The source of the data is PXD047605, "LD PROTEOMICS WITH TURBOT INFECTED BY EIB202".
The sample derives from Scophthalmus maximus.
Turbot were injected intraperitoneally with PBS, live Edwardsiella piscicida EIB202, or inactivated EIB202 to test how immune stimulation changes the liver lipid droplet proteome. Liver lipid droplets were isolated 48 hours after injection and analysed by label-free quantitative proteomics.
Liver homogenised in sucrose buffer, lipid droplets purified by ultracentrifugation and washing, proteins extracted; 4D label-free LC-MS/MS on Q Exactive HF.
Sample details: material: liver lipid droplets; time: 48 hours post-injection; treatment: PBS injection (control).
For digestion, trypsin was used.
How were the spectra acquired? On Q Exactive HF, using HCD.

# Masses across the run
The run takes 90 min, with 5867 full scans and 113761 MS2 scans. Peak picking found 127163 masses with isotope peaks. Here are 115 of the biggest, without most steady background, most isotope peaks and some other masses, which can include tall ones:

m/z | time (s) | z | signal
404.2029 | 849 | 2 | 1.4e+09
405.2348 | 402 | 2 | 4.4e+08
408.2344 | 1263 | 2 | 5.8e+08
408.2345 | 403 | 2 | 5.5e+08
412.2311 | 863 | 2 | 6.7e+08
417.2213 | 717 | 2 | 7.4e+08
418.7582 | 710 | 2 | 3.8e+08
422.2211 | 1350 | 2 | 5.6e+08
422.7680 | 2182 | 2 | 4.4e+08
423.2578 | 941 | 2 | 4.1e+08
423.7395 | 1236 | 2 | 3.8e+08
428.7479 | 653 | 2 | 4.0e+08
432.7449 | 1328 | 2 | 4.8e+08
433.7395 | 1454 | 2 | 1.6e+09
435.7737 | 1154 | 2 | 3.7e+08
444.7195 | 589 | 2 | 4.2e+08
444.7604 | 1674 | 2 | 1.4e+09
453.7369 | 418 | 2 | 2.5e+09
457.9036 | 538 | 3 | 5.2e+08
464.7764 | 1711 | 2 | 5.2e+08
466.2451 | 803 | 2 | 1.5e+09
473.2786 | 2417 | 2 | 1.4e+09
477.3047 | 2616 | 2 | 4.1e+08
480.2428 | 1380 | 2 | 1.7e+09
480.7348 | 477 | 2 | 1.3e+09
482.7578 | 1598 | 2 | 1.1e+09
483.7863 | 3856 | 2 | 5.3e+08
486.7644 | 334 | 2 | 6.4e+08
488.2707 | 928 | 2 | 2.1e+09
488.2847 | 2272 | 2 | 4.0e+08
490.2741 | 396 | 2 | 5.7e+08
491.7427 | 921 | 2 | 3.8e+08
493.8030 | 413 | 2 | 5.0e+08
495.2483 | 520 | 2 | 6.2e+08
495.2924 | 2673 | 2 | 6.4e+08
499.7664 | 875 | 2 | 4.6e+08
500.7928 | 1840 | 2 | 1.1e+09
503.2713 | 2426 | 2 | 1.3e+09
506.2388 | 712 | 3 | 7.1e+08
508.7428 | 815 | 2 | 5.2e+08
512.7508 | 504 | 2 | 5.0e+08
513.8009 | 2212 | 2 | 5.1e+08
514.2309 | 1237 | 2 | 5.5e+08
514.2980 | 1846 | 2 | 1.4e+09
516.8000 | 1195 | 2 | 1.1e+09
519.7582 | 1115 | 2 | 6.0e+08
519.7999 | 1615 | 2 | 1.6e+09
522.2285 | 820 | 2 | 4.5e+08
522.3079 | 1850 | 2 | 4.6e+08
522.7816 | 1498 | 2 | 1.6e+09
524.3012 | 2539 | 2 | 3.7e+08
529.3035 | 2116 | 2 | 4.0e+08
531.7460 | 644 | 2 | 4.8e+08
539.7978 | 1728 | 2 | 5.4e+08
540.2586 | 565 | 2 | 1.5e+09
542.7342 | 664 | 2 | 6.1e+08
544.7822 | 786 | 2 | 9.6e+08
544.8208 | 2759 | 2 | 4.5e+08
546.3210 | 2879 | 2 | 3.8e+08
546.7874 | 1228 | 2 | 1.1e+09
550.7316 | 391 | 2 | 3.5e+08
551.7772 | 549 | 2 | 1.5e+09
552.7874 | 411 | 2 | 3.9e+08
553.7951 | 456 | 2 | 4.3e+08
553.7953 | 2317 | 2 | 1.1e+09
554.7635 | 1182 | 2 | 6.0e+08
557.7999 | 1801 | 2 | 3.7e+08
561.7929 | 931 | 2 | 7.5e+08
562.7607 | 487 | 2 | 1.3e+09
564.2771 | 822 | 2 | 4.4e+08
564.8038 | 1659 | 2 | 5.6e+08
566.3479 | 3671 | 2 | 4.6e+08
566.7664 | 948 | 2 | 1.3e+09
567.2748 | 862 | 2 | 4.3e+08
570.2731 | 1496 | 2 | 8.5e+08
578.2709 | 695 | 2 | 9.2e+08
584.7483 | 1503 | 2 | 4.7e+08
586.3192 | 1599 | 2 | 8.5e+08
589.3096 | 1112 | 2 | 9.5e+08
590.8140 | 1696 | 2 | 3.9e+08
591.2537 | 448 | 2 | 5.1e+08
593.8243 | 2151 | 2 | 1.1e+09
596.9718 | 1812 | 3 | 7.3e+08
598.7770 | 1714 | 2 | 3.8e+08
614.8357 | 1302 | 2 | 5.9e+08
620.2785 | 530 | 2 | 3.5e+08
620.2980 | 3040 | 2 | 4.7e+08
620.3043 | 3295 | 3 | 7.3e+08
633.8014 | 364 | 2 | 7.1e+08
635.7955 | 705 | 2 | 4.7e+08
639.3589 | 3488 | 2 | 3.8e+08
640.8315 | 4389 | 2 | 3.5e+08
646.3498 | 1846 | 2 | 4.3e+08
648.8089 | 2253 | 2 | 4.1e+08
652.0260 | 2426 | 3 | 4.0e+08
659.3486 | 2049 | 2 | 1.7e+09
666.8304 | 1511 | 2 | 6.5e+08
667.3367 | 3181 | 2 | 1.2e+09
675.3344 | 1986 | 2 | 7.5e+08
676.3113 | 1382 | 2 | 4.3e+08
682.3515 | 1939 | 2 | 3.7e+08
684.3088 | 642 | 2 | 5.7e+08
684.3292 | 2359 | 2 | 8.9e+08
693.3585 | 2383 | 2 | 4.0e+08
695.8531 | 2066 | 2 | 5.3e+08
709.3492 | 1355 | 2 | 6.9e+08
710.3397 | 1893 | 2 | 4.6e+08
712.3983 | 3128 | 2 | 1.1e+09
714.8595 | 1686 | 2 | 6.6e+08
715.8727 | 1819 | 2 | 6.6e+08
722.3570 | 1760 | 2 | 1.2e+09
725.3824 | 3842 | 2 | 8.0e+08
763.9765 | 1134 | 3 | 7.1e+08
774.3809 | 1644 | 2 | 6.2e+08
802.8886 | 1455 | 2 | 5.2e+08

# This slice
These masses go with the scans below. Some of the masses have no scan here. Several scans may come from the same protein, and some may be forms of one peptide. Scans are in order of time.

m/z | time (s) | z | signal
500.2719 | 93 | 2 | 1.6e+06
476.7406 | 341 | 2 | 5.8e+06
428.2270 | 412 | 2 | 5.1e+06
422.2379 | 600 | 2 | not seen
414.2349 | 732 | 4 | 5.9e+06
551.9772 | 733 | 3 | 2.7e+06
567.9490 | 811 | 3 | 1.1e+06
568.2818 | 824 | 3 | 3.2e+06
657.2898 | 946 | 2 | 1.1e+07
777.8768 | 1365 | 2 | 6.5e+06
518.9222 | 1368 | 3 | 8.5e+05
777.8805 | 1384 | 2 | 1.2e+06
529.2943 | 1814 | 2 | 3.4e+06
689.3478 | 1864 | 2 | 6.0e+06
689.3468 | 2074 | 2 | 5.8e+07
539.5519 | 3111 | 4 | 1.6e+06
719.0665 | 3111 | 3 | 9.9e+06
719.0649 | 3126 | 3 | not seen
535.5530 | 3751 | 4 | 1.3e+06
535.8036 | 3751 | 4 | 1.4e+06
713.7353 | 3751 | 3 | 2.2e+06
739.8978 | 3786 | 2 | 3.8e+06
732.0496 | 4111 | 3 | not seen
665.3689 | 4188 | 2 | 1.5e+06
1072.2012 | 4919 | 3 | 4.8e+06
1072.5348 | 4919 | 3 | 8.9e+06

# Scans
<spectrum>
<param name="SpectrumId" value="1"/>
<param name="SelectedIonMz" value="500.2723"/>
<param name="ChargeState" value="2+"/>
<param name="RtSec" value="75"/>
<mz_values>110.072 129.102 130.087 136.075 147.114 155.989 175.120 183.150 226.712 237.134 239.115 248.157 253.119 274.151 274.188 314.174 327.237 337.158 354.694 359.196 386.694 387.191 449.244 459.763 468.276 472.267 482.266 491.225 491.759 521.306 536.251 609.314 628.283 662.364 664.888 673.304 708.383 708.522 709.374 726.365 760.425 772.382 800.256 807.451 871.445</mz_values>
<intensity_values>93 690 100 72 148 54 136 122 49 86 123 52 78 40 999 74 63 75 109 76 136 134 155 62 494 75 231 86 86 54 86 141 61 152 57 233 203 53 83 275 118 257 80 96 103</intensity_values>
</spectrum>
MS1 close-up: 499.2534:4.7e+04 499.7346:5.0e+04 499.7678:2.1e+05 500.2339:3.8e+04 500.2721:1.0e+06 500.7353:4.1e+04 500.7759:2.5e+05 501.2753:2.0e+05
Labelled peaks: [(175.120, "y1"), (274.188, "y2"), (536.251, "y4"), (673.304, "y5"), (337.158, "y5²⁺"), (772.382, "y6"), (386.694, "y6²⁺"), (871.445, "y7"), (327.237, "b3"), (726.365, "b6"), (609.314, "y5-CH4SO"), (708.383, "y6-CH4SO"), (354.694, "y6-CH4SO²⁺"), (807.451, "y7-CH4SO"), (662.364, "b6-CH4SO"), (468.276, "prec-CH4SO²⁺"), (491.759, "prec-NH3²⁺"), (110.072, "imm(H)")]
Sequences that fit: {"KVVHM(ox)DVR": "very high"}
From: Apoptosis-inducing factor 1, mitochondrial (SMAX5B_004063, A0A2U9B8L4)

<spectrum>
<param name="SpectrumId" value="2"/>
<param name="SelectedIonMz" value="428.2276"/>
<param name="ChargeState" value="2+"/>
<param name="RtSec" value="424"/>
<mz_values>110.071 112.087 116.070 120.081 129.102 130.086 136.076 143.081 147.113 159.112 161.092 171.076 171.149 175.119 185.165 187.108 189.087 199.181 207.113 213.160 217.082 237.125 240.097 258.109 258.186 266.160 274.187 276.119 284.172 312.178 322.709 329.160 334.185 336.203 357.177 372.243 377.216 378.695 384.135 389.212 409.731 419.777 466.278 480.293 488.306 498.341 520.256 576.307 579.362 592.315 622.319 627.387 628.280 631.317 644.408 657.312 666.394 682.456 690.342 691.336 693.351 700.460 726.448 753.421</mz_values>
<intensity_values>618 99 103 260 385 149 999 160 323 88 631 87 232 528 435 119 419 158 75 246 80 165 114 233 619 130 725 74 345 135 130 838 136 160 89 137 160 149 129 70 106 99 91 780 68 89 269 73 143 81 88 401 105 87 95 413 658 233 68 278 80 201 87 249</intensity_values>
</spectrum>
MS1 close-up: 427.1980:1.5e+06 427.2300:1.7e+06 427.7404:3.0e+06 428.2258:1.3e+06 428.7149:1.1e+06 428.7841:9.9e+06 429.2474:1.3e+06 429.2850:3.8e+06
Labelled peaks: [(175.119, "y1"), (274.187, "y2"), (389.212, "y3"), (520.256, "y4"), (657.312, "y5"), (329.160, "y5²⁺"), (378.695, "y6²⁺"), (336.203, "b3"), (171.149, "a2"), (384.135, "int(HMD)"), (110.071, "imm(H)"), (112.087, "imm(R-NH3)")]
Sequences that fit: {"VVHMDVR": "very high"}
From: Apoptosis-inducing factor 1, mitochondrial (SMAX5B_004063, A0A2U9B8L4)

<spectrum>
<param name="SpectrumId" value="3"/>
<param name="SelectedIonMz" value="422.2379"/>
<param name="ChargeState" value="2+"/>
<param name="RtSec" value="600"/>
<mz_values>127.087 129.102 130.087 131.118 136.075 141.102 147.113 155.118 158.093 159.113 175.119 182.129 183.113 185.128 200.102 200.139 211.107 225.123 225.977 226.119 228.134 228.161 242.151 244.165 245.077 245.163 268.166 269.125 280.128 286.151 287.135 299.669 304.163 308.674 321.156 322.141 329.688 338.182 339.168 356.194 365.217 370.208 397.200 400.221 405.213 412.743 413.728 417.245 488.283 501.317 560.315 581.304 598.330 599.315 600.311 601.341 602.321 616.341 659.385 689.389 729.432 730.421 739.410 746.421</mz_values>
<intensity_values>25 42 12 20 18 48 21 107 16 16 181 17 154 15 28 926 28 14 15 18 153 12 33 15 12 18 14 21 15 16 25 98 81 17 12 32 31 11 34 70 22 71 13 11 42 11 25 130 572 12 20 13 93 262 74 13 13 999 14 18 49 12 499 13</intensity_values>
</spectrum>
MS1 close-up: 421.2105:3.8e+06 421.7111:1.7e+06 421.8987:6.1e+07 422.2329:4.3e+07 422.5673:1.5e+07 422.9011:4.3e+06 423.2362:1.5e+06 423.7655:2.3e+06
Labelled peaks: [(175.119, "y1"), (304.163, "y2"), (417.245, "y3"), (488.283, "y4"), (616.341, "y5"), (308.674, "y5²⁺"), (729.432, "y6"), (365.217, "y6²⁺"), (228.134, "b2"), (356.194, "b3"), (158.093, "y1-NH3"), (286.151, "y2-H2O"), (287.135, "y2-NH3"), (400.221, "y3-NH3"), (598.330, "y5-H2O"), (599.315, "y5-NH3"), (299.669, "y5-H2O²⁺"), (211.107, "b2-NH3"), (338.182, "b3-H2O"), (339.168, "b3-NH3"), (200.139, "a2"), (413.728, "prec-NH3²⁺"), (185.128, "int(AI)"), (200.102, "int(QA)"), (242.151, "int(LQ)")]
Sequences that fit: {"NLQAIER": "high"}
From: Apoptosis-inducing factor 1, mitochondrial (SMAX5B_004063, A0A2U9B8L4)

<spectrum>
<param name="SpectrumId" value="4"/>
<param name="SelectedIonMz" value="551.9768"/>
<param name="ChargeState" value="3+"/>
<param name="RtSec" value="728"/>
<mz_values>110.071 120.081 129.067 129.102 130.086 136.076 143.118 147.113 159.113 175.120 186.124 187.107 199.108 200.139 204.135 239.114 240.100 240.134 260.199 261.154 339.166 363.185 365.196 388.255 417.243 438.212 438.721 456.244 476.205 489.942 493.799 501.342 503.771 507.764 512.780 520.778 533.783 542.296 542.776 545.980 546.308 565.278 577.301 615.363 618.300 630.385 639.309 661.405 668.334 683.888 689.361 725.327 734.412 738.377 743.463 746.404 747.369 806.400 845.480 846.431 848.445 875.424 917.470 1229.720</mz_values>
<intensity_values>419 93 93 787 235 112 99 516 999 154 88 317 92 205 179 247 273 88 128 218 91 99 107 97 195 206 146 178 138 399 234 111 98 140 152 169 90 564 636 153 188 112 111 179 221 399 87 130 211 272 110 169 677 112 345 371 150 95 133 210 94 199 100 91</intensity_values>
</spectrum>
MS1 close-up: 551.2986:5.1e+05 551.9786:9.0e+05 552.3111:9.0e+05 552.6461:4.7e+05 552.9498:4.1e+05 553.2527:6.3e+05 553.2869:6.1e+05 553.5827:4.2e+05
Labelled peaks: [(147.113, "y1"), (260.199, "y2"), (388.255, "y3"), (501.342, "y4"), (630.385, "y5"), (743.463, "y6"), (493.799, "y8²⁺"), (1229.720, "y10"), (615.363, "y10²⁺"), (683.888, "y11²⁺"), (734.412, "y12²⁺"), (489.942, "y12³⁺"), (187.107, "b2"), (668.334, "b6"), (512.780, "b9²⁺"), (577.301, "b10²⁺"), (129.102, "y1-H2O"), (130.086, "y1-NH3"), (542.296, "y9-H2O²⁺"), (503.771, "b9-H2O²⁺"), (689.361, "b12-NH3²⁺"), (159.113, "a2"), (545.980, "prec-H2O³⁺"), (546.308, "prec-NH3³⁺"), (239.114, "int(TH)"), (110.071, "imm(H)")]
Sequences that fit: {"SVTHKDDKLEIQLK": "very high"}
From: Apoptosis-inducing factor 1, mitochondrial (SMAX5B_004063, A0A2U9B8L4)

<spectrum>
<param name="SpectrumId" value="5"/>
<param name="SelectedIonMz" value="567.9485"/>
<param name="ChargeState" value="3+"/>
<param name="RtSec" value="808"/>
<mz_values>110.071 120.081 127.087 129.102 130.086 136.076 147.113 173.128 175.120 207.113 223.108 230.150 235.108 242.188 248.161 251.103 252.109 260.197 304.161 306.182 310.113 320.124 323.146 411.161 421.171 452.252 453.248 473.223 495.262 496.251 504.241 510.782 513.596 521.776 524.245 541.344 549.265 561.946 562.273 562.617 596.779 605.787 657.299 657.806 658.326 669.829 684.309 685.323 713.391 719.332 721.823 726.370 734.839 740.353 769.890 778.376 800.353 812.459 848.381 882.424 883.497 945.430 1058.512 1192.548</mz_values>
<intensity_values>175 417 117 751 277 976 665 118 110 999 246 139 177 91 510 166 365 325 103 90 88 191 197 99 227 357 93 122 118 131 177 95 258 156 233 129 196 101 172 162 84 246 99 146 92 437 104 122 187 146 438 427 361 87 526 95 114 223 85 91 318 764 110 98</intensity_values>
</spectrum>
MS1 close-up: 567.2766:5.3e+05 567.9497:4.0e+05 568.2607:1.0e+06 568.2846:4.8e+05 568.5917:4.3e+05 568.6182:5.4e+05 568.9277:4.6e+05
Labelled peaks: [(147.113, "y1"), (260.197, "y2"), (605.787, "y9²⁺"), (669.829, "y10²⁺"), (726.370, "y11²⁺"), (769.890, "y12²⁺"), (513.596, "y12³⁺"), (251.103, "b2"), (657.299, "b10²⁺"), (721.823, "b11²⁺"), (778.376, "b12²⁺"), (129.102, "y1-H2O"), (130.086, "y1-NH3"), (242.188, "y2-H2O"), (1192.548, "y9-H2O"), (596.779, "y9-H2O²⁺"), (719.332, "b6-NH3"), (223.108, "a2"), (561.946, "prec-H2O³⁺"), (562.273, "prec-NH3³⁺"), (136.076, "imm(Y)"), (657.806, "b10²⁺ isotope")]
Sequences that fit: {"YSLKEDRYEEEIK": "very high"}
From: Tropomyosin alpha-4 chain-like (LOC118284561, A0A8D3C7U1)

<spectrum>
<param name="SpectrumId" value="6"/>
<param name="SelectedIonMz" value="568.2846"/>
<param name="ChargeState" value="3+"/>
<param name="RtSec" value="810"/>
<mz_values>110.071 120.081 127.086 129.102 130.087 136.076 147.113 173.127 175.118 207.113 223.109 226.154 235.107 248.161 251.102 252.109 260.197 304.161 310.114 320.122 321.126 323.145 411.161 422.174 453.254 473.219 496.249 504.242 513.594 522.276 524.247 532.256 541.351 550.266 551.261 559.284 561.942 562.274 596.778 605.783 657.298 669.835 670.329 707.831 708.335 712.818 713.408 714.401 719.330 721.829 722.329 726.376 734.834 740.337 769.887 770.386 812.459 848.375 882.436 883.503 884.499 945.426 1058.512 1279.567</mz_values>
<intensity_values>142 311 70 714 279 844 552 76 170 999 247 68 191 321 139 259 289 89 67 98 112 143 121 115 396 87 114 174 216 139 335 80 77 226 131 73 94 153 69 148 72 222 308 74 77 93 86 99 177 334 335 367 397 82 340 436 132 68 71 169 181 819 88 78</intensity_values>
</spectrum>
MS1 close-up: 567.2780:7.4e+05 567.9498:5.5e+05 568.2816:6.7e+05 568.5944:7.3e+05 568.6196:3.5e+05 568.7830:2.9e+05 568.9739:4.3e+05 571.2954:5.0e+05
Labelled peaks: [(147.113, "y1"), (260.197, "y2"), (605.783, "y9²⁺"), (669.835, "y10²⁺"), (726.376, "y11²⁺"), (769.887, "y12²⁺"), (513.594, "y12³⁺"), (251.102, "b2"), (657.298, "b10²⁺"), (721.829, "b11²⁺"), (129.102, "y1-H2O"), (130.087, "y1-NH3"), (532.256, "y8-H2O²⁺"), (596.778, "y9-H2O²⁺"), (719.330, "b6-NH3"), (712.818, "b11-H2O²⁺"), (223.109, "a2"), (561.942, "prec-H2O³⁺"), (562.274, "prec-NH3³⁺"), (136.076, "imm(Y)"), (722.329, "b11²⁺ isotope"), (770.386, "y12²⁺ isotope")]
Sequences that fit: {"YSLKEDRYEEEIK as its M+1 isotope": "very high"}
From: Tropomyosin alpha-4 chain-like (LOC118284561, A0A8D3C7U1)

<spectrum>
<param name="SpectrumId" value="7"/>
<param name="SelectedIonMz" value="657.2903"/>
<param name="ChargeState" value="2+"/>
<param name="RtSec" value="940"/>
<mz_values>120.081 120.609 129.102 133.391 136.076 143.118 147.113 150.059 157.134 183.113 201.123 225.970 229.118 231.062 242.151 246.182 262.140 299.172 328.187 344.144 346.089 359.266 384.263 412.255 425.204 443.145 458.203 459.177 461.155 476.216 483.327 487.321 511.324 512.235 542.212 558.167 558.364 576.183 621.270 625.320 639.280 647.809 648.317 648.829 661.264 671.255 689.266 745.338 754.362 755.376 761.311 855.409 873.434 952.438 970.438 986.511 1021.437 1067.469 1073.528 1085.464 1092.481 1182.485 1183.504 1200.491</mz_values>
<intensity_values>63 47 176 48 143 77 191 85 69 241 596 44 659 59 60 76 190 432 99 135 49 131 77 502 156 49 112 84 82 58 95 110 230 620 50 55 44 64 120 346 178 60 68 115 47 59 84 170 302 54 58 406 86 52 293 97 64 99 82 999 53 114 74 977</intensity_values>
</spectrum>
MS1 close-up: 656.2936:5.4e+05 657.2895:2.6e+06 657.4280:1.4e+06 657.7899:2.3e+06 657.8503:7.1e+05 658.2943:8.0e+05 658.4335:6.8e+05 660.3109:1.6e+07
Labelled peaks: [(147.113, "y1"), (262.140, "y2"), (425.204, "y3"), (512.235, "y4"), (625.320, "y5"), (754.362, "y6"), (855.409, "y7"), (970.438, "y8"), (1085.464, "y9"), (1200.491, "y10"), (229.118, "b2"), (344.144, "b3"), (459.177, "b4"), (689.266, "b6"), (129.102, "y1-H2O"), (1182.485, "y10-H2O"), (542.212, "b5-H2O"), (671.255, "b6-H2O"), (201.123, "a2"), (661.264, "a6"), (231.062, "int(DD)"), (346.089, "int(DDD)"), (461.155, "int(DDTE)"), (136.076, "imm(Y)")]
Sequences that fit: {"LDDDTEISYDK": "very high"}
From: Apoptosis-inducing factor 1, mitochondrial (SMAX5B_004063, A0A2U9B8L4)

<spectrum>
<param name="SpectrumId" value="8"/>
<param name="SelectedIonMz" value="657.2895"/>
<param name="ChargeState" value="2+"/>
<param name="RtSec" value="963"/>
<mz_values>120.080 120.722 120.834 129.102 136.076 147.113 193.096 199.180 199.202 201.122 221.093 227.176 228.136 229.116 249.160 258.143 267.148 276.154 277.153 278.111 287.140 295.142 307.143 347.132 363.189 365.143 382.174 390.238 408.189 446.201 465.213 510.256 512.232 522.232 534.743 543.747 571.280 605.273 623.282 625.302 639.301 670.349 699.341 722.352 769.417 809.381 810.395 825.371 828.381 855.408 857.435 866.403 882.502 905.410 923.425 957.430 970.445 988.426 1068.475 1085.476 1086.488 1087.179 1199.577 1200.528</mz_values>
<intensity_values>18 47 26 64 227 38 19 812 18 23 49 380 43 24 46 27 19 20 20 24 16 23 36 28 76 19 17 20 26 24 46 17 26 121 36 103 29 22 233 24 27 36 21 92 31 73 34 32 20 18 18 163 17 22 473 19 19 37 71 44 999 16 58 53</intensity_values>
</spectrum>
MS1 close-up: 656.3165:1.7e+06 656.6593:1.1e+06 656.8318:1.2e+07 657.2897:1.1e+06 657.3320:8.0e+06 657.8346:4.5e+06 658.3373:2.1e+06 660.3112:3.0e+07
The same precursor as scan 7 and at about the same time. Recurring here: scan 7's b2, y1, y4, y7, y8 and y9.
Labelled peaks: [(147.113, "y1"), (512.232, "y4"), (855.408, "y7"), (970.445, "y8"), (1085.476, "y9"), (229.116, "b2"), (129.102, "y1-H2O"), (201.122, "a2"), (136.076, "imm(Y)")]
Sequences that fit: {"LDDDTEISYDK": "high"}
From: Apoptosis-inducing factor 1, mitochondrial (SMAX5B_004063, A0A2U9B8L4)
Further peaks fit a co-eluting peptide: IIYGGSVTGGTC(cam)K, charge 2, m/z 656.83; its peaks: b2 227.176, y2 307.143, b3 390.238, y3 408.189, y4 465.213, y5 522.232, y6 623.282, y7 722.352, y8 809.381, y9 866.403, y10 923.425, y11 1086.488, y12 1199.577

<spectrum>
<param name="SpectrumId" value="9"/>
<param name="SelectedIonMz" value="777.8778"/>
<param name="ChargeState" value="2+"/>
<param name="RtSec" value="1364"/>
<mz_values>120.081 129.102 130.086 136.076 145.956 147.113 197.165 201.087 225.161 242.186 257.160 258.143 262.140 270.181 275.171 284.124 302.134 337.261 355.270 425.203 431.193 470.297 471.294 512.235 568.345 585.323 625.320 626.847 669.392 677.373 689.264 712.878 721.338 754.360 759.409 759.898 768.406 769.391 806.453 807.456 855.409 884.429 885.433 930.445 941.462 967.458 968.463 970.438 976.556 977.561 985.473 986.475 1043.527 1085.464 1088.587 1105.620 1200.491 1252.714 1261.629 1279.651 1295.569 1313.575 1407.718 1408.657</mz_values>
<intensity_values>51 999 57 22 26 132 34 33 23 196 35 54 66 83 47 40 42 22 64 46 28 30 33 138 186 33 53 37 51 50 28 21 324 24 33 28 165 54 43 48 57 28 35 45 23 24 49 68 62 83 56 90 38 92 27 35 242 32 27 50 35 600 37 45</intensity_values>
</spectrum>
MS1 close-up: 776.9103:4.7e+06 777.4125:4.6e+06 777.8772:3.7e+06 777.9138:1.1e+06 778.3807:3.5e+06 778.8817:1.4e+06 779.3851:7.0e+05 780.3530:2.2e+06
Against scan 7, this peptide measures about 241.17 Da heavier. The peaks in common include that scan's y3, y4, y5, y6, y7, y8, y9 and y10. Shifted by that mass: that scan's b2 to 470.297 (b4 here), b3 to 585.323 (b5 here), b6 to 930.445 (b8 here).
Labelled peaks: [(147.113, "y1"), (262.140, "y2"), (425.203, "y3"), (512.235, "y4"), (625.320, "y5"), (754.360, "y6"), (855.409, "y7"), (970.438, "y8"), (1085.464, "y9"), (1200.491, "y10"), (1313.575, "y11"), (721.338, "y12²⁺"), (242.186, "b2"), (355.270, "b3"), (470.297, "b4"), (585.323, "b5"), (930.445, "b8"), (1043.527, "b9"), (1408.657, "b12"), (129.102, "y1-H2O"), (130.086, "y1-NH3"), (1295.569, "y11-H2O"), (225.161, "b2-NH3"), (337.261, "b3-H2O"), (136.076, "imm(Y)")]
Sequences that fit: {"IKLDDDTEISYDK": "very high"}
From: Apoptosis-inducing factor 1, mitochondrial (SMAX5B_004063, A0A2U9B8L4)

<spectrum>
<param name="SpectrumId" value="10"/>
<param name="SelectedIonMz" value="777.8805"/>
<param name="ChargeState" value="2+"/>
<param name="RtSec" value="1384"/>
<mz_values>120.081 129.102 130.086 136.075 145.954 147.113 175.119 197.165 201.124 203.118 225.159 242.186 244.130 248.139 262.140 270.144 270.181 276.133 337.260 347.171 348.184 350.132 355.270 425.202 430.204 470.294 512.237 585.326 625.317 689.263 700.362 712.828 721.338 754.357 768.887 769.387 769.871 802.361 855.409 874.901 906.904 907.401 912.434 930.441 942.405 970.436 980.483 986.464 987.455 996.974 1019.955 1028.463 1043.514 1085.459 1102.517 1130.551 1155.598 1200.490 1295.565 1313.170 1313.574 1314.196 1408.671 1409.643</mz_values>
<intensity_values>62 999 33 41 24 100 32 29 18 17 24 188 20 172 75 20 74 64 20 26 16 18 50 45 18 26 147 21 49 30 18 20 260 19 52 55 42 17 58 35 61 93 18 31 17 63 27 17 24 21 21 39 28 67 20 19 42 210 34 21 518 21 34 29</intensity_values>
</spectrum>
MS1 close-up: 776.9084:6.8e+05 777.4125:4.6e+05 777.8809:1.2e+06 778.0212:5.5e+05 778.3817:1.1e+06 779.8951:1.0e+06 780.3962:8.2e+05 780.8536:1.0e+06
Same precursor as scan 9 and at about the same time. Shared peaks include scan 9's y5, y6, y7, y8, y9, y10, y11 and y12²⁺.
Labelled peaks: [(147.113, "y1"), (262.140, "y2"), (425.202, "y3"), (512.237, "y4"), (625.317, "y5"), (754.357, "y6"), (855.409, "y7"), (970.436, "y8"), (1085.459, "y9"), (1200.490, "y10"), (1313.574, "y11"), (721.338, "y12²⁺"), (242.186, "b2"), (355.270, "b3"), (470.294, "b4"), (585.326, "b5"), (930.441, "b8"), (1043.514, "b9"), (1130.551, "b10"), (129.102, "y1-H2O"), (130.086, "y1-NH3"), (244.130, "y2-H2O"), (1295.565, "y11-H2O"), (712.828, "y12-NH3²⁺"), (225.159, "b2-NH3"), (337.260, "b3-H2O"), (912.434, "b8-H2O"), (201.124, "int(IS)"), (136.075, "imm(Y)")]
Sequences that fit: {"IKLDDDTEISYDK": "very high"}
From: Apoptosis-inducing factor 1, mitochondrial (SMAX5B_004063, A0A2U9B8L4)

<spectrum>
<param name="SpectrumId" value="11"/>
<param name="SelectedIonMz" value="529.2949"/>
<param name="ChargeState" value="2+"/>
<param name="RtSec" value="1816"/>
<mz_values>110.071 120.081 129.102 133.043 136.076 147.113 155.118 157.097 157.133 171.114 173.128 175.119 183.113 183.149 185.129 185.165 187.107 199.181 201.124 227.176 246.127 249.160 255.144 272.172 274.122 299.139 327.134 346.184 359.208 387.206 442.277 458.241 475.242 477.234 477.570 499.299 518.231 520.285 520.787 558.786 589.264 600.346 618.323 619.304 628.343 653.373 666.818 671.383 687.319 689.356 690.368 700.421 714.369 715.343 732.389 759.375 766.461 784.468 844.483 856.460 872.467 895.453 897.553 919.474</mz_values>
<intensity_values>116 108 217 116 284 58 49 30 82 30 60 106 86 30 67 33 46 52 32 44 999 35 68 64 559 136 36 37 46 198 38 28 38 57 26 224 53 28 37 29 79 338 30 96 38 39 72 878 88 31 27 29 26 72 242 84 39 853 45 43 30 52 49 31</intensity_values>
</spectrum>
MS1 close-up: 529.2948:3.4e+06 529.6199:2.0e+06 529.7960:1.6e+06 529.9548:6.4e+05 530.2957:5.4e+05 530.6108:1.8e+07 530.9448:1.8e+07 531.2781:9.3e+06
Labelled peaks: [(175.119, "y1"), (272.172, "y2"), (442.277, "y4"), (499.299, "y5"), (600.346, "y6"), (671.383, "y7"), (784.468, "y8"), (897.553, "y9"), (274.122, "b2"), (387.206, "b3"), (458.241, "b4"), (255.144, "y2-NH3"), (653.373, "y7-H2O"), (766.461, "y8-H2O"), (133.043, "a1"), (246.127, "a2"), (359.208, "a3"), (520.285, "prec-H2O²⁺"), (520.787, "prec-NH3²⁺"), (157.133, "int(IA-CO)"), (171.114, "int(GI)"), (185.129, "int(IA)"), (199.181, "int(LI-CO)"), (227.176, "int(LI)")]
Sequences that fit: {"C(cam)LIATGGIPR": "very high"}
From: Apoptosis-inducing factor 1, mitochondrial (SMAX5B_004063, A0A2U9B8L4)

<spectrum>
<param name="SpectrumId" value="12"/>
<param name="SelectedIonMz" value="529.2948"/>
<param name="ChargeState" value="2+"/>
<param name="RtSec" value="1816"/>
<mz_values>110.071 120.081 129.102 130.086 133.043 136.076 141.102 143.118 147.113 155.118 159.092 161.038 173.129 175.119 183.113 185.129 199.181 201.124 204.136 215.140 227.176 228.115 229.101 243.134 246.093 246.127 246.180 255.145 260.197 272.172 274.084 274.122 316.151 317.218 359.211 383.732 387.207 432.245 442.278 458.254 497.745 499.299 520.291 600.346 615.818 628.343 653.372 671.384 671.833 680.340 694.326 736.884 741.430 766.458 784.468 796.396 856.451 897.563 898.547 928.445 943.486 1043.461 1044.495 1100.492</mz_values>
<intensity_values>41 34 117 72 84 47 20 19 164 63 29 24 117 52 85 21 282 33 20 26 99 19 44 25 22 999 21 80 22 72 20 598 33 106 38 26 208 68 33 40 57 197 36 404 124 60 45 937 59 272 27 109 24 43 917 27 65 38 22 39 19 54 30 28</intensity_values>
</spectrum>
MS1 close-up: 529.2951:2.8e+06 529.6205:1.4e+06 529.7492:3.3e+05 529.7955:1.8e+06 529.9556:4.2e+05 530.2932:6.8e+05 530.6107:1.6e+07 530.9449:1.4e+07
The same precursor as scan 11 and at about the same time. Recurring here: scan 11's b3, y1, y2, y4, y5, y6, y7 and y8.
Labelled peaks: [(175.119, "y1"), (272.172, "y2"), (442.278, "y4"), (499.299, "y5"), (600.346, "y6"), (671.384, "y7"), (784.468, "y8"), (274.122, "b2"), (387.207, "b3"), (255.145, "y2-NH3"), (653.372, "y7-H2O"), (766.458, "y8-H2O"), (383.732, "y8-H2O²⁺"), (133.043, "a1"), (246.127, "a2"), (359.211, "a3"), (520.291, "prec-H2O²⁺"), (185.129, "int(IA)"), (199.181, "int(LI-CO)"), (227.176, "int(LI)")]
Sequences that fit: {"C(cam)LIATGGIPR": "very high"}
From: Apoptosis-inducing factor 1, mitochondrial (SMAX5B_004063, A0A2U9B8L4)

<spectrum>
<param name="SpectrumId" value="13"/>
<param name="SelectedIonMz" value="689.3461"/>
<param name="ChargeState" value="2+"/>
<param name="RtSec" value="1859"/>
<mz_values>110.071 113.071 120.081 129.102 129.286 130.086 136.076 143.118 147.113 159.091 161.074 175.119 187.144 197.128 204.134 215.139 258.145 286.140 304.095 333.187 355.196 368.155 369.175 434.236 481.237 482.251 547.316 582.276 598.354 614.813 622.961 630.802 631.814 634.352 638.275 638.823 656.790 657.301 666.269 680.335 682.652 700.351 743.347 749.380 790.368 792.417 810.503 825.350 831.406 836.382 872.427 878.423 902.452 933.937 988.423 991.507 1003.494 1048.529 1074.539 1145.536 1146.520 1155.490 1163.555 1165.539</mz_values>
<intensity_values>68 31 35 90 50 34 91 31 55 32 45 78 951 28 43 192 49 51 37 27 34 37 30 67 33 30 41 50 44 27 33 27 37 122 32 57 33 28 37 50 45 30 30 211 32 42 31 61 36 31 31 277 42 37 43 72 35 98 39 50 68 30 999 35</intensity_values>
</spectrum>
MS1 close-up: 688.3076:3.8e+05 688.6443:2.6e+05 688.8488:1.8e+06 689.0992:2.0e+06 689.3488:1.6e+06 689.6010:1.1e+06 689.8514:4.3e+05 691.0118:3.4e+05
Labelled peaks: [(175.119, "y1"), (333.187, "y3"), (434.236, "y4"), (547.316, "y5"), (634.352, "y6"), (749.380, "y7"), (878.423, "y8"), (991.507, "y9"), (1048.529, "y10"), (1163.555, "y11"), (582.276, "y11²⁺"), (638.823, "y12²⁺"), (215.139, "b2"), (1145.536, "y11-H2O"), (1146.520, "y11-NH3"), (197.128, "b2-H2O"), (369.175, "b4-H2O"), (187.144, "a2"), (680.335, "prec-H2O²⁺"), (286.140, "int(IDG)")]
Sequences that fit: {"TIDGLEDSLTSAR": "very high"}
From: Tropomyosin alpha-4 chain-like (LOC118284561, A0A8D3C7U1)

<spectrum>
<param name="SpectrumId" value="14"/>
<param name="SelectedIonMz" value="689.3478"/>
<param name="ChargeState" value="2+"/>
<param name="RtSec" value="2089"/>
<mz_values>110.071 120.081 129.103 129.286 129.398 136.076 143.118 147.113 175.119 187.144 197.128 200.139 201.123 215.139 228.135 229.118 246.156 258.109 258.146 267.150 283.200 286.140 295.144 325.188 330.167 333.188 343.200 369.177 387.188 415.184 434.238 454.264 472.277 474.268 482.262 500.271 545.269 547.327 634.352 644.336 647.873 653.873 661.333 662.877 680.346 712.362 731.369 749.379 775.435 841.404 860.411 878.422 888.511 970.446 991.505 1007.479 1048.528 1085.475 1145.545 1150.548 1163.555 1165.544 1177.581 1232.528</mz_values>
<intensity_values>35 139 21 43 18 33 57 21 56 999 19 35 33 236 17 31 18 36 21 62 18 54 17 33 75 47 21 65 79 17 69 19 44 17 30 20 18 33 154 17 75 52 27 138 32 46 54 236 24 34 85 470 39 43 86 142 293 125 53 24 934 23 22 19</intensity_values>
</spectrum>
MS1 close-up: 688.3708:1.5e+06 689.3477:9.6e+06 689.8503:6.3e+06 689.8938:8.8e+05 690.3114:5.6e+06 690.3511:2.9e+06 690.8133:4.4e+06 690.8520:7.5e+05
The same precursor as scan 13, but 4 min later. The peaks in common include that scan's y3, y4, y6, y7, y8, y9, y10 and y11.
Labelled peaks: [(175.119, "y1"), (246.156, "y2"), (333.188, "y3"), (434.238, "y4"), (634.352, "y6"), (749.379, "y7"), (878.422, "y8"), (991.505, "y9"), (1048.528, "y10"), (1163.555, "y11"), (215.139, "b2"), (330.167, "b3"), (387.188, "b4"), (500.271, "b5"), (731.369, "y7-H2O"), (860.411, "y8-H2O"), (1145.545, "y11-H2O"), (197.128, "b2-H2O"), (369.177, "b4-H2O"), (482.262, "b5-H2O"), (187.144, "a2"), (472.277, "a5"), (680.346, "prec-H2O²⁺"), (201.123, "int(SL)"), (229.118, "int(ID)"), (286.140, "int(IDG)"), (415.184, "int(DGLE)")]
Sequences that fit: {"TIDGLEDSLTSAR": "very high"}
From: Tropomyosin alpha-4 chain-like (LOC118284561, A0A8D3C7U1)
Further peaks fit a co-eluting peptide: FFDEESYSSLR, charge 2, m/z 690.31; its peaks: b2 295.144, y6 712.362, y7 841.404, y8 970.446, y9 1085.475

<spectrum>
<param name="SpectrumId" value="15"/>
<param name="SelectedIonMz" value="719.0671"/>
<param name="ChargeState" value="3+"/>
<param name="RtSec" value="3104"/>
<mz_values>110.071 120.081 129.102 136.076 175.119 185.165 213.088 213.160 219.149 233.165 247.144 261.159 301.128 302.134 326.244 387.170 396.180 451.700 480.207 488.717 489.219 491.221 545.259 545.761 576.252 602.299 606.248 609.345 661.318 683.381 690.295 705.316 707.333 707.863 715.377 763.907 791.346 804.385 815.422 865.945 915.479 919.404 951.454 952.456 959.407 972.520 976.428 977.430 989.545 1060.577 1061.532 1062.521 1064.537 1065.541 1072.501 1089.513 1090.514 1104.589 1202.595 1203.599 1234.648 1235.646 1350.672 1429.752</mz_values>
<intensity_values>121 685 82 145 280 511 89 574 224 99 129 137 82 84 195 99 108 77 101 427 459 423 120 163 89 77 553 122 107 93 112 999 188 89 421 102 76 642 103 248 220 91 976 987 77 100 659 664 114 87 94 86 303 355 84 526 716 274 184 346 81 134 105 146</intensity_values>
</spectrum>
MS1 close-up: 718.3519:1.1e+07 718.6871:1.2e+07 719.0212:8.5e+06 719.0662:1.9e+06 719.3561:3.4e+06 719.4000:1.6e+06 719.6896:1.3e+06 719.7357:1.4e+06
Labelled peaks: [(1104.589, "y9"), (609.345, "y10²⁺"), (1429.752, "y12"), (715.377, "y12²⁺"), (815.422, "y14²⁺"), (865.945, "y15²⁺"), (915.479, "y16²⁺"), (213.160, "b2"), (326.244, "b3"), (129.102, "y1-H2O"), (683.381, "y12-CH4SO²⁺"), (185.165, "a2"), (136.076, "imm(Y)")]
Sequences that fit: {"VLIVTAEPDLPYM(ox)RPPLSK": "high"}
From: Apoptosis-inducing factor 1, mitochondrial (SMAX5B_004063, A0A2U9B8L4)

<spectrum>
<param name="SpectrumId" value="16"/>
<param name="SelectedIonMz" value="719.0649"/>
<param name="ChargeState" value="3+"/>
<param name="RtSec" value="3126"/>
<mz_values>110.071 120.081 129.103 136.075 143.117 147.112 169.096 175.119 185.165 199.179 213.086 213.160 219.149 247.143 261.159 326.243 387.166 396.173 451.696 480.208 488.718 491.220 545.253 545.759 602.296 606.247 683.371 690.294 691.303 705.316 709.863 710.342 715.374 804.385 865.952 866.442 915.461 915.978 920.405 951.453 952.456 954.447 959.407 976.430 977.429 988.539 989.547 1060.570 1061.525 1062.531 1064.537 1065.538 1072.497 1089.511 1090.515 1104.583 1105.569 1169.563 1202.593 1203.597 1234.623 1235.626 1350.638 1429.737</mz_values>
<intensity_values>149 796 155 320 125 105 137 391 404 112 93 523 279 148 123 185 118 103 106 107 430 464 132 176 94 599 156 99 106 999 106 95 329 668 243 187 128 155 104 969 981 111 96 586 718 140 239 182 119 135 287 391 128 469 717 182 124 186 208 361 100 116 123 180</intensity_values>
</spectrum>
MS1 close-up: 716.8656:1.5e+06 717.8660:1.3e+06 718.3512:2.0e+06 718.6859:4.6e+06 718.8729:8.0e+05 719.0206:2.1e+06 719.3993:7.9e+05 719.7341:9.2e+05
Same precursor as scan 15 and at about the same time. The peaks in common include that scan's b2, b3, y9, y12, y12²⁺, y15²⁺ and y16²⁺.
Labelled peaks: [(147.112, "y1"), (1104.583, "y9"), (1429.737, "y12"), (715.374, "y12²⁺"), (865.952, "y15²⁺"), (915.461, "y16²⁺"), (213.160, "b2"), (326.243, "b3"), (129.103, "y1-H2O"), (185.165, "a2"), (136.075, "imm(Y)")]
Sequences that fit: {"VLIVTAEPDLPYM(ox)RPPLSK": "high"}
From: Apoptosis-inducing factor 1, mitochondrial (SMAX5B_004063, A0A2U9B8L4)

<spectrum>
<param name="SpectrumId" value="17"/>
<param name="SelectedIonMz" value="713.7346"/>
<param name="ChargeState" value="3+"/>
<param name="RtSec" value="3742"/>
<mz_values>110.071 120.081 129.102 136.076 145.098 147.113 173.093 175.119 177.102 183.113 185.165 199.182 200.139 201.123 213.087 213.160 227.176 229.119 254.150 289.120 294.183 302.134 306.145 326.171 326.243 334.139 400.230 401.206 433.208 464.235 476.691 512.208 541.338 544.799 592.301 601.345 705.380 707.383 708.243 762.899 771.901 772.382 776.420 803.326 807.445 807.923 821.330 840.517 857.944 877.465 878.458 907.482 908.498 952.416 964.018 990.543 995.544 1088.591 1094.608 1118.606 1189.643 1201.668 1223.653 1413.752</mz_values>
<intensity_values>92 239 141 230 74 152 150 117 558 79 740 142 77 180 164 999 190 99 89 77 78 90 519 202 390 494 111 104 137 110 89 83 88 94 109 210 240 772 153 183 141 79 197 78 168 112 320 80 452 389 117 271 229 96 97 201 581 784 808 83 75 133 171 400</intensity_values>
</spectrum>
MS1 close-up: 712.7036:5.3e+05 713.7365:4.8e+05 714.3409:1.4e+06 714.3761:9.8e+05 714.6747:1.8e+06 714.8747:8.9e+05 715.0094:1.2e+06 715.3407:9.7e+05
Relative to scan 16, the neutral mass is about 15.99 Da lighter. The peaks in common include that scan's b2, b3 and y1. Shifted by that mass, divided by the ion's charge: that scan's y9 to 1088.591, y12 to 1413.752, y12²⁺ to 707.383, y15²⁺ to 857.944, y16²⁺ to 907.482.
Labelled peaks: [(147.113, "y1"), (541.338, "y5"), (1088.591, "y9"), (544.799, "y9²⁺"), (1201.668, "y10"), (601.345, "y10²⁺"), (1413.752, "y12"), (707.383, "y12²⁺"), (771.901, "y13²⁺"), (857.944, "y15²⁺"), (907.482, "y16²⁺"), (964.018, "y17²⁺"), (213.160, "b2"), (326.243, "b3"), (129.102, "y1-H2O"), (762.899, "y13-H2O²⁺"), (185.165, "a2"), (145.098, "int(TA-CO)"), (173.093, "int(TA)"), (183.113, "int(VT-H2O)"), (199.182, "int(LI-CO)"), (201.123, "int(VT)"), (213.087, "int(PD)"), (227.176, "int(LI)"), (229.119, "int(DL)"), (302.134, "int(TAE)"), (326.171, "int(PDL)"), (136.076, "imm(Y)")]
Sequences that fit: {"VLIVTAEPDLPYMRPPLSK": "very high"}
From: Apoptosis-inducing factor 1, mitochondrial (SMAX5B_004063, A0A2U9B8L4)
Further peaks fit a co-eluting peptide: M(ox)TTDENIMAQLTALQSETK, charge 3, m/z 714.34; its peaks: y4 464.235, y6 705.380, b7 821.330, y8 877.465, y9 990.543, y10 1118.606, y11 1189.643

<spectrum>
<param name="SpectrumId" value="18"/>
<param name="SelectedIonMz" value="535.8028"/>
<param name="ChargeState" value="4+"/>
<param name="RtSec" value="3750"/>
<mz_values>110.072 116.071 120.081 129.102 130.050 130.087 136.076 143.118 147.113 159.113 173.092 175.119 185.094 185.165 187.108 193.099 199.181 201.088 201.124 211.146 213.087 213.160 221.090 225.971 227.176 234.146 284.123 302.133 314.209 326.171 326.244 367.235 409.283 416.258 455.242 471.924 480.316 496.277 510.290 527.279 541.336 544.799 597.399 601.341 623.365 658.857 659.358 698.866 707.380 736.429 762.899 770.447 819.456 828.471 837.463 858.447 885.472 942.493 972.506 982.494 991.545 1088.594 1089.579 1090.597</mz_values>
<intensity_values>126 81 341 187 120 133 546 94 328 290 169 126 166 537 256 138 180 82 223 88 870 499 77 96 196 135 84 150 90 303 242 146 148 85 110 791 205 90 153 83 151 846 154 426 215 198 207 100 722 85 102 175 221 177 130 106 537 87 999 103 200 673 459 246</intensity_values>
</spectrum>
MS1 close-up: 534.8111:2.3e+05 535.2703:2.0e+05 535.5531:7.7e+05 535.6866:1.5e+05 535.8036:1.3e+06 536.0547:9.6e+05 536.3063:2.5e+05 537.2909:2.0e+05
Labelled peaks: [(147.113, "y1"), (234.146, "y2"), (541.336, "y5"), (828.471, "y7"), (991.545, "y8"), (496.277, "y8²⁺"), (1088.594, "y9"), (544.799, "y9²⁺"), (601.341, "y10²⁺"), (658.857, "y11²⁺"), (707.380, "y12²⁺"), (471.924, "y12³⁺"), (213.160, "b2"), (326.244, "b3"), (597.399, "b6"), (129.102, "y1-H2O"), (130.087, "y1-NH3"), (698.866, "y12-NH3²⁺"), (762.899, "y13-H2O²⁺"), (185.165, "a2"), (173.092, "int(TA)"), (185.094, "int(PD-CO)"), (199.181, "int(LI-CO)"), (201.088, "int(AE)"), (201.124, "int(VT)"), (211.146, "int(LP)"), (213.087, "int(PD)"), (227.176, "int(LI)"), (284.123, "int(TAE-H2O)"), (302.133, "int(TAE)"), (314.209, "int(IVT)"), (326.171, "int(PDL)"), (136.076, "imm(Y)"), (659.358, "y11²⁺ isotope")]
Sequences that fit: {"VLIVTAEPDLPYMRPPLSK as its M+1 isotope": "very high"}
From: Apoptosis-inducing factor 1, mitochondrial (SMAX5B_004063, A0A2U9B8L4)

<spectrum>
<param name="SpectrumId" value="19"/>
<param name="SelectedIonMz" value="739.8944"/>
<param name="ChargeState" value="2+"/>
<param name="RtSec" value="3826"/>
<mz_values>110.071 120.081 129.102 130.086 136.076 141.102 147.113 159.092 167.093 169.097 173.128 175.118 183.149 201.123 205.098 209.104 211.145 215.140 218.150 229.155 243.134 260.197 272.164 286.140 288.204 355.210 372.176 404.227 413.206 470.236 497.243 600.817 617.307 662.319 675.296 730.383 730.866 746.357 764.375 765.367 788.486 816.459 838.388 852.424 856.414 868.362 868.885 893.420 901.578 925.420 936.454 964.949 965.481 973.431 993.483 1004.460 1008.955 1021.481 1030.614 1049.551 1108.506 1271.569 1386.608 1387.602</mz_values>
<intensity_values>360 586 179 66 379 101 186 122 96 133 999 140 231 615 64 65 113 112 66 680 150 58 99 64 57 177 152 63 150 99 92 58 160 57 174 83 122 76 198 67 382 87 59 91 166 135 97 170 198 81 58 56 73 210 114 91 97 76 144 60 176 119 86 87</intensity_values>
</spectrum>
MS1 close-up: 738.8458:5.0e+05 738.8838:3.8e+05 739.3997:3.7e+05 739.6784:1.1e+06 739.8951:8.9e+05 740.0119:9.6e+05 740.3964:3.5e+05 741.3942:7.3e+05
Labelled peaks: [(147.113, "y1"), (260.197, "y2"), (788.486, "y8"), (901.578, "y9"), (1030.614, "y10"), (205.098, "b2"), (129.102, "y1-H2O"), (130.086, "y1-NH3"), (120.081, "imm(F)")]
Sequences that fit: {"FGGGEELGSVLATLK as its M+1 isotope": "high"}
From: HEAT repeat-containing protein 6 (heatr6, A0A8D3CCF7)

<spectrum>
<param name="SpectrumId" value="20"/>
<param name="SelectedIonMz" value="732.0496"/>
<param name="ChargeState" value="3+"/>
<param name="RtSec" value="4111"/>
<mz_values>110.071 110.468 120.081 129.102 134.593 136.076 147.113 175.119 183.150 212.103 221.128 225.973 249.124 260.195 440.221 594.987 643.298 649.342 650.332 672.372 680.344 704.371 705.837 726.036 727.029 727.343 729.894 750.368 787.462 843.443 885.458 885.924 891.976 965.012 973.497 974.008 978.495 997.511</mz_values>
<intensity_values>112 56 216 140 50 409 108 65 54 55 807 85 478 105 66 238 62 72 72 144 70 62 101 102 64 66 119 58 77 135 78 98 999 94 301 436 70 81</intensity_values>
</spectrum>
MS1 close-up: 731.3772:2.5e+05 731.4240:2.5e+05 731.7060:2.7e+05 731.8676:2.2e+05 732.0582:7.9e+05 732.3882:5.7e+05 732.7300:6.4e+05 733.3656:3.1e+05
Labelled peaks: [(147.113, "y1"), (260.195, "y2"), (672.372, "y11²⁺"), (729.894, "y12²⁺"), (843.443, "y14²⁺"), (891.976, "y15²⁺"), (594.987, "y15³⁺"), (973.497, "y16²⁺"), (649.342, "y16³⁺"), (249.124, "b2"), (129.102, "y1-H2O"), (221.128, "a2"), (726.036, "prec-H2O³⁺"), (212.103, "int(PN)"), (120.081, "imm(F)"), (136.076, "imm(Y)")]
Sequences that fit: {"TFYPNIDIRPEDVC(cam)TLLK": "high"}
From: HEAT repeat-containing protein 6 (heatr6, A0A8D3CCF7)

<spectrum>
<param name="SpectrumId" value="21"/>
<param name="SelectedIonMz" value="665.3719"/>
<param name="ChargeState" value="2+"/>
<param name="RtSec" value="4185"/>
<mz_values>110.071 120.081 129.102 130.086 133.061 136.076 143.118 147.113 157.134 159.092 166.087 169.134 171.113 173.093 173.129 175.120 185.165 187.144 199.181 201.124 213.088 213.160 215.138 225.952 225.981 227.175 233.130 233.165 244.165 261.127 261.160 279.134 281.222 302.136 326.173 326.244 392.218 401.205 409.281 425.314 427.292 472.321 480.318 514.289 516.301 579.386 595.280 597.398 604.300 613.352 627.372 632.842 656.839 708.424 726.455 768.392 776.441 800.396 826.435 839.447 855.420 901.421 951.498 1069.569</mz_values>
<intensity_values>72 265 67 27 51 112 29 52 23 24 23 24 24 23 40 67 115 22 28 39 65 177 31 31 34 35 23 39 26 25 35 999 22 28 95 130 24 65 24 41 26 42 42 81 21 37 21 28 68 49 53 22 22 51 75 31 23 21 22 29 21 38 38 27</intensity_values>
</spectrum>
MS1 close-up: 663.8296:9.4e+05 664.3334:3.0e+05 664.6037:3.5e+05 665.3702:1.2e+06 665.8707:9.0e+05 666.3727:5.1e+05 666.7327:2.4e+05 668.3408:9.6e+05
Against scan 17, this peptide measures about 809.45 Da lighter. The peaks in common include that scan's b2 and b3. Moved by the same mass: scan 17's y9 to 279.134 (y2 here), y10 to 392.218 (y3 here), y12 to 604.300 (y5 here).
Labelled peaks: [(279.134, "y2"), (392.218, "y3"), (604.300, "y5"), (213.160, "b2"), (326.244, "b3"), (425.314, "b4"), (597.398, "b6"), (579.386, "b6-H2O"), (708.424, "b7-H2O"), (185.165, "a2"), (173.093, "int(TA)"), (173.129, "int(VT-CO)"), (199.181, "int(LI-CO)"), (201.124, "int(VT)"), (213.088, "int(PD)"), (227.175, "int(LI)"), (302.136, "int(TAE)"), (326.173, "int(PDL)"), (401.205, "int(VTAE)"), (427.292, "int(LIVT)"), (136.076, "imm(Y)")]
Sequences that fit: {"VLIVTAEPDLPY": "very high"}
From: Apoptosis-inducing factor 1, mitochondrial (SMAX5B_004063, A0A2U9B8L4)

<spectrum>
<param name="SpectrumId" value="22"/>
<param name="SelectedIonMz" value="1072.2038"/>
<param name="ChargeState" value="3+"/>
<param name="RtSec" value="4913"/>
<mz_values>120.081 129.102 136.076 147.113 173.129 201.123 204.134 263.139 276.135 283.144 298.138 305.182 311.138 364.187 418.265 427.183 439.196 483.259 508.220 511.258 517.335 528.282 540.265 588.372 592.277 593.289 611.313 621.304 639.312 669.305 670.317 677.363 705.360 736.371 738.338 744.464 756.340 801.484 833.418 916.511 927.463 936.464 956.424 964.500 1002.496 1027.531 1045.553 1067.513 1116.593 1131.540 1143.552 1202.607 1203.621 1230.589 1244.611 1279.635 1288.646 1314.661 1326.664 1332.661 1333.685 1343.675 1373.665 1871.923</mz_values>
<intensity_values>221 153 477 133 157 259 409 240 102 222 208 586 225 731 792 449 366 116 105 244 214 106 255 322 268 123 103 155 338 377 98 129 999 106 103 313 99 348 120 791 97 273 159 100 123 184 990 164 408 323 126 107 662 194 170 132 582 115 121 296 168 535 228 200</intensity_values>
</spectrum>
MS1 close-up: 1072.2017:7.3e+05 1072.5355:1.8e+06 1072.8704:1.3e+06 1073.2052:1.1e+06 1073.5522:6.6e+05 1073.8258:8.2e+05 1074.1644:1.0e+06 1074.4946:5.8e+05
Labelled peaks: [(147.113, "y1"), (204.134, "y2"), (305.182, "y3"), (418.265, "y4"), (517.335, "y5"), (588.372, "y6"), (744.464, "y8"), (801.484, "y9"), (916.511, "y10"), (1045.553, "y11"), (1116.593, "y12"), (1203.621, "y13"), (1332.661, "y14"), (1871.923, "y19"), (936.464, "y19²⁺"), (1288.646, "y25²⁺"), (201.123, "b2"), (364.187, "b3"), (511.258, "b4"), (639.312, "b5"), (736.371, "b6"), (833.418, "b7"), (1067.513, "b9"), (1230.589, "b10"), (1343.675, "b11"), (129.102, "y1-H2O"), (1027.531, "y11-H2O"), (1314.661, "y14-H2O"), (927.463, "y19-H2O²⁺"), (1279.635, "y25-H2O²⁺"), (621.304, "b5-H2O"), (173.129, "a2"), (483.259, "a4"), (276.135, "int(FQ)"), (283.144, "int(YF-CO)"), (298.138, "int(PAE)"), (311.138, "int(YF)"), (427.183, "int(PAEE)"), (439.196, "int(YFQ)"), (540.265, "int(PAEEL)"), (592.277, "int(PPSFY)"), (669.305, "int(PAEELE)"), (705.360, "int(PPSFYI)"), (120.081, "imm(F)"), (136.076, "imm(Y)")]
Sequences that fit: {"SIYFQPPSFYIPAEELESAEN(deam)GGVAVLTGK": "very high"}
From: Apoptosis-inducing factor 1, mitochondrial (SMAX5B_004063, A0A2U9B8L4)

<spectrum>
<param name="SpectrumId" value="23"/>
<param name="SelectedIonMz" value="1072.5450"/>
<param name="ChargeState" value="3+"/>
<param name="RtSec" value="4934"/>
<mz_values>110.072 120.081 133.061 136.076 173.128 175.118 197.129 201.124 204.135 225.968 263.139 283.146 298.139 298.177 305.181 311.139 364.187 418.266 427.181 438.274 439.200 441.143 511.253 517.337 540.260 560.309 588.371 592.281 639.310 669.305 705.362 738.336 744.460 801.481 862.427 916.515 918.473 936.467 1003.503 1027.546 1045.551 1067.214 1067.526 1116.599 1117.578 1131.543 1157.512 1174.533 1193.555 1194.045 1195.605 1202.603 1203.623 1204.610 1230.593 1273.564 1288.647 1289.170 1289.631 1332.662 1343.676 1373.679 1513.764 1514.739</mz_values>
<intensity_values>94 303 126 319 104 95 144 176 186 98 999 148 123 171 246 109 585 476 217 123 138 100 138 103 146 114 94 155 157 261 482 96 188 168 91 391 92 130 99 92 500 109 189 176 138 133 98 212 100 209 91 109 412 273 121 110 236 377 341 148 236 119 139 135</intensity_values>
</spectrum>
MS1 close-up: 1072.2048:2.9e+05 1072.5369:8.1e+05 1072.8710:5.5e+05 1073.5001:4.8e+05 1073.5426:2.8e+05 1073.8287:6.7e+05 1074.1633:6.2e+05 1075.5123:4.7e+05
Labelled peaks: [(204.135, "y2"), (305.181, "y3"), (418.266, "y4"), (517.337, "y5"), (588.371, "y6"), (744.460, "y8"), (801.481, "y9"), (916.515, "y10"), (1045.551, "y11"), (1116.599, "y12"), (1203.623, "y13"), (1332.662, "y14"), (936.467, "y19²⁺"), (1288.647, "y25²⁺"), (201.124, "b2"), (364.187, "b3"), (511.253, "b4"), (639.310, "b5"), (1067.526, "b9"), (1230.593, "b10"), (1343.676, "b11"), (1027.546, "y11-H2O"), (173.128, "a2"), (283.146, "int(YF-CO)"), (298.139, "int(PAE)"), (311.139, "int(YF)"), (427.181, "int(PAEE)"), (439.200, "int(YFQ)"), (592.281, "int(PPSFY)"), (705.362, "int(PPSFYI)"), (120.081, "imm(F)"), (136.076, "imm(Y)")]
Sequences that fit: {"SIYFQPPSFYIPAEELESAEN(deam)GGVAVLTGK as its M+1 isotope": "high"}
From: Apoptosis-inducing factor 1, mitochondrial (SMAX5B_004063, A0A2U9B8L4)

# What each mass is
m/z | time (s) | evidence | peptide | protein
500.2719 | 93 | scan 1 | KVVHM(ox)DVR | Apoptosis-inducing factor 1, mitochondrial (A0A2U9B8L4)
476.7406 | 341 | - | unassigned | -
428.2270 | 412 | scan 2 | VVHMDVR | Apoptosis-inducing factor 1, mitochondrial (A0A2U9B8L4)
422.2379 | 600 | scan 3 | NLQAIER | Apoptosis-inducing factor 1, mitochondrial (A0A2U9B8L4)
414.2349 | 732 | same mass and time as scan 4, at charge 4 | SVTHKDDKLEIQLK | Apoptosis-inducing factor 1, mitochondrial (A0A2U9B8L4)
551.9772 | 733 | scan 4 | SVTHKDDKLEIQLK | Apoptosis-inducing factor 1, mitochondrial (A0A2U9B8L4)
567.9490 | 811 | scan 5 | YSLKEDRYEEEIK | Tropomyosin alpha-4 chain-like (A0A8D3C7U1)
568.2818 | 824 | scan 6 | YSLKEDRYEEEIK as its M+1 isotope | Tropomyosin alpha-4 chain-like (A0A8D3C7U1)
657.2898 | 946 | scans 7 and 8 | LDDDTEISYDK | Apoptosis-inducing factor 1, mitochondrial (A0A2U9B8L4)
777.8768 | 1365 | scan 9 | IKLDDDTEISYDK | Apoptosis-inducing factor 1, mitochondrial (A0A2U9B8L4)
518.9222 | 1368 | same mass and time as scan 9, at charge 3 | IKLDDDTEISYDK | Apoptosis-inducing factor 1, mitochondrial (A0A2U9B8L4)
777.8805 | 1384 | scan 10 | IKLDDDTEISYDK | Apoptosis-inducing factor 1, mitochondrial (A0A2U9B8L4)
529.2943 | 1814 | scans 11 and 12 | C(cam)LIATGGIPR | Apoptosis-inducing factor 1, mitochondrial (A0A2U9B8L4)
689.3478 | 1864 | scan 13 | TIDGLEDSLTSAR | Tropomyosin alpha-4 chain-like (A0A8D3C7U1)
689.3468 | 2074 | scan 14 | TIDGLEDSLTSAR | Tropomyosin alpha-4 chain-like (A0A8D3C7U1)
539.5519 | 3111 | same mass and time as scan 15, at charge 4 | VLIVTAEPDLPYM(ox)RPPLSK | Apoptosis-inducing factor 1, mitochondrial (A0A2U9B8L4)
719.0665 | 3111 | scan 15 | VLIVTAEPDLPYM(ox)RPPLSK | Apoptosis-inducing factor 1, mitochondrial (A0A2U9B8L4)
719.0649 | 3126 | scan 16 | VLIVTAEPDLPYM(ox)RPPLSK | Apoptosis-inducing factor 1, mitochondrial (A0A2U9B8L4)
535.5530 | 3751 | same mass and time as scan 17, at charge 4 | VLIVTAEPDLPYMRPPLSK | Apoptosis-inducing factor 1, mitochondrial (A0A2U9B8L4)
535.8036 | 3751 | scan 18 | VLIVTAEPDLPYMRPPLSK as its M+1 isotope | Apoptosis-inducing factor 1, mitochondrial (A0A2U9B8L4)
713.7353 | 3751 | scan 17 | VLIVTAEPDLPYMRPPLSK | Apoptosis-inducing factor 1, mitochondrial (A0A2U9B8L4)
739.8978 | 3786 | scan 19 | FGGGEELGSVLATLK as its M+1 isotope | heatr6
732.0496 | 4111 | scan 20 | TFYPNIDIRPEDVC(cam)TLLK | heatr6
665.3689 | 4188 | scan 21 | VLIVTAEPDLPY | Apoptosis-inducing factor 1, mitochondrial (A0A2U9B8L4)
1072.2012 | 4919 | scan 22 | SIYFQPPSFYIPAEELESAEN(deam)GGVAVLTGK | Apoptosis-inducing factor 1, mitochondrial (A0A2U9B8L4)
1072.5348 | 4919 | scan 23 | SIYFQPPSFYIPAEELESAEN(deam)GGVAVLTGK as its M+1 isotope | Apoptosis-inducing factor 1, mitochondrial (A0A2U9B8L4)

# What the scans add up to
- Scans 1, 2, 3, 4, 7, 8, 9, 10, 11, 12, 15, 16, 17, 18, 21, 22 and 23: 10 peptides of Apoptosis-inducing factor 1, mitochondrial (SMAX5B_004063, A0A2U9B8L4). These scans cover residues 355-373, 398-435, 439-468 and 567-580 of its 807 residues.
- Scans 5, 6, 13 and 14: 2 peptides of Tropomyosin alpha-4 chain-like (LOC118284561, A0A8D3C7U1). These scans cover residues 179-191 and 217-229 of its 249 residues.
- Scans 19 and 20: 2 peptides of HEAT repeat-containing protein 6 (heatr6, A0A8D3CCF7). These scans cover residues 87-104 and 277-291 of its 1207 residues.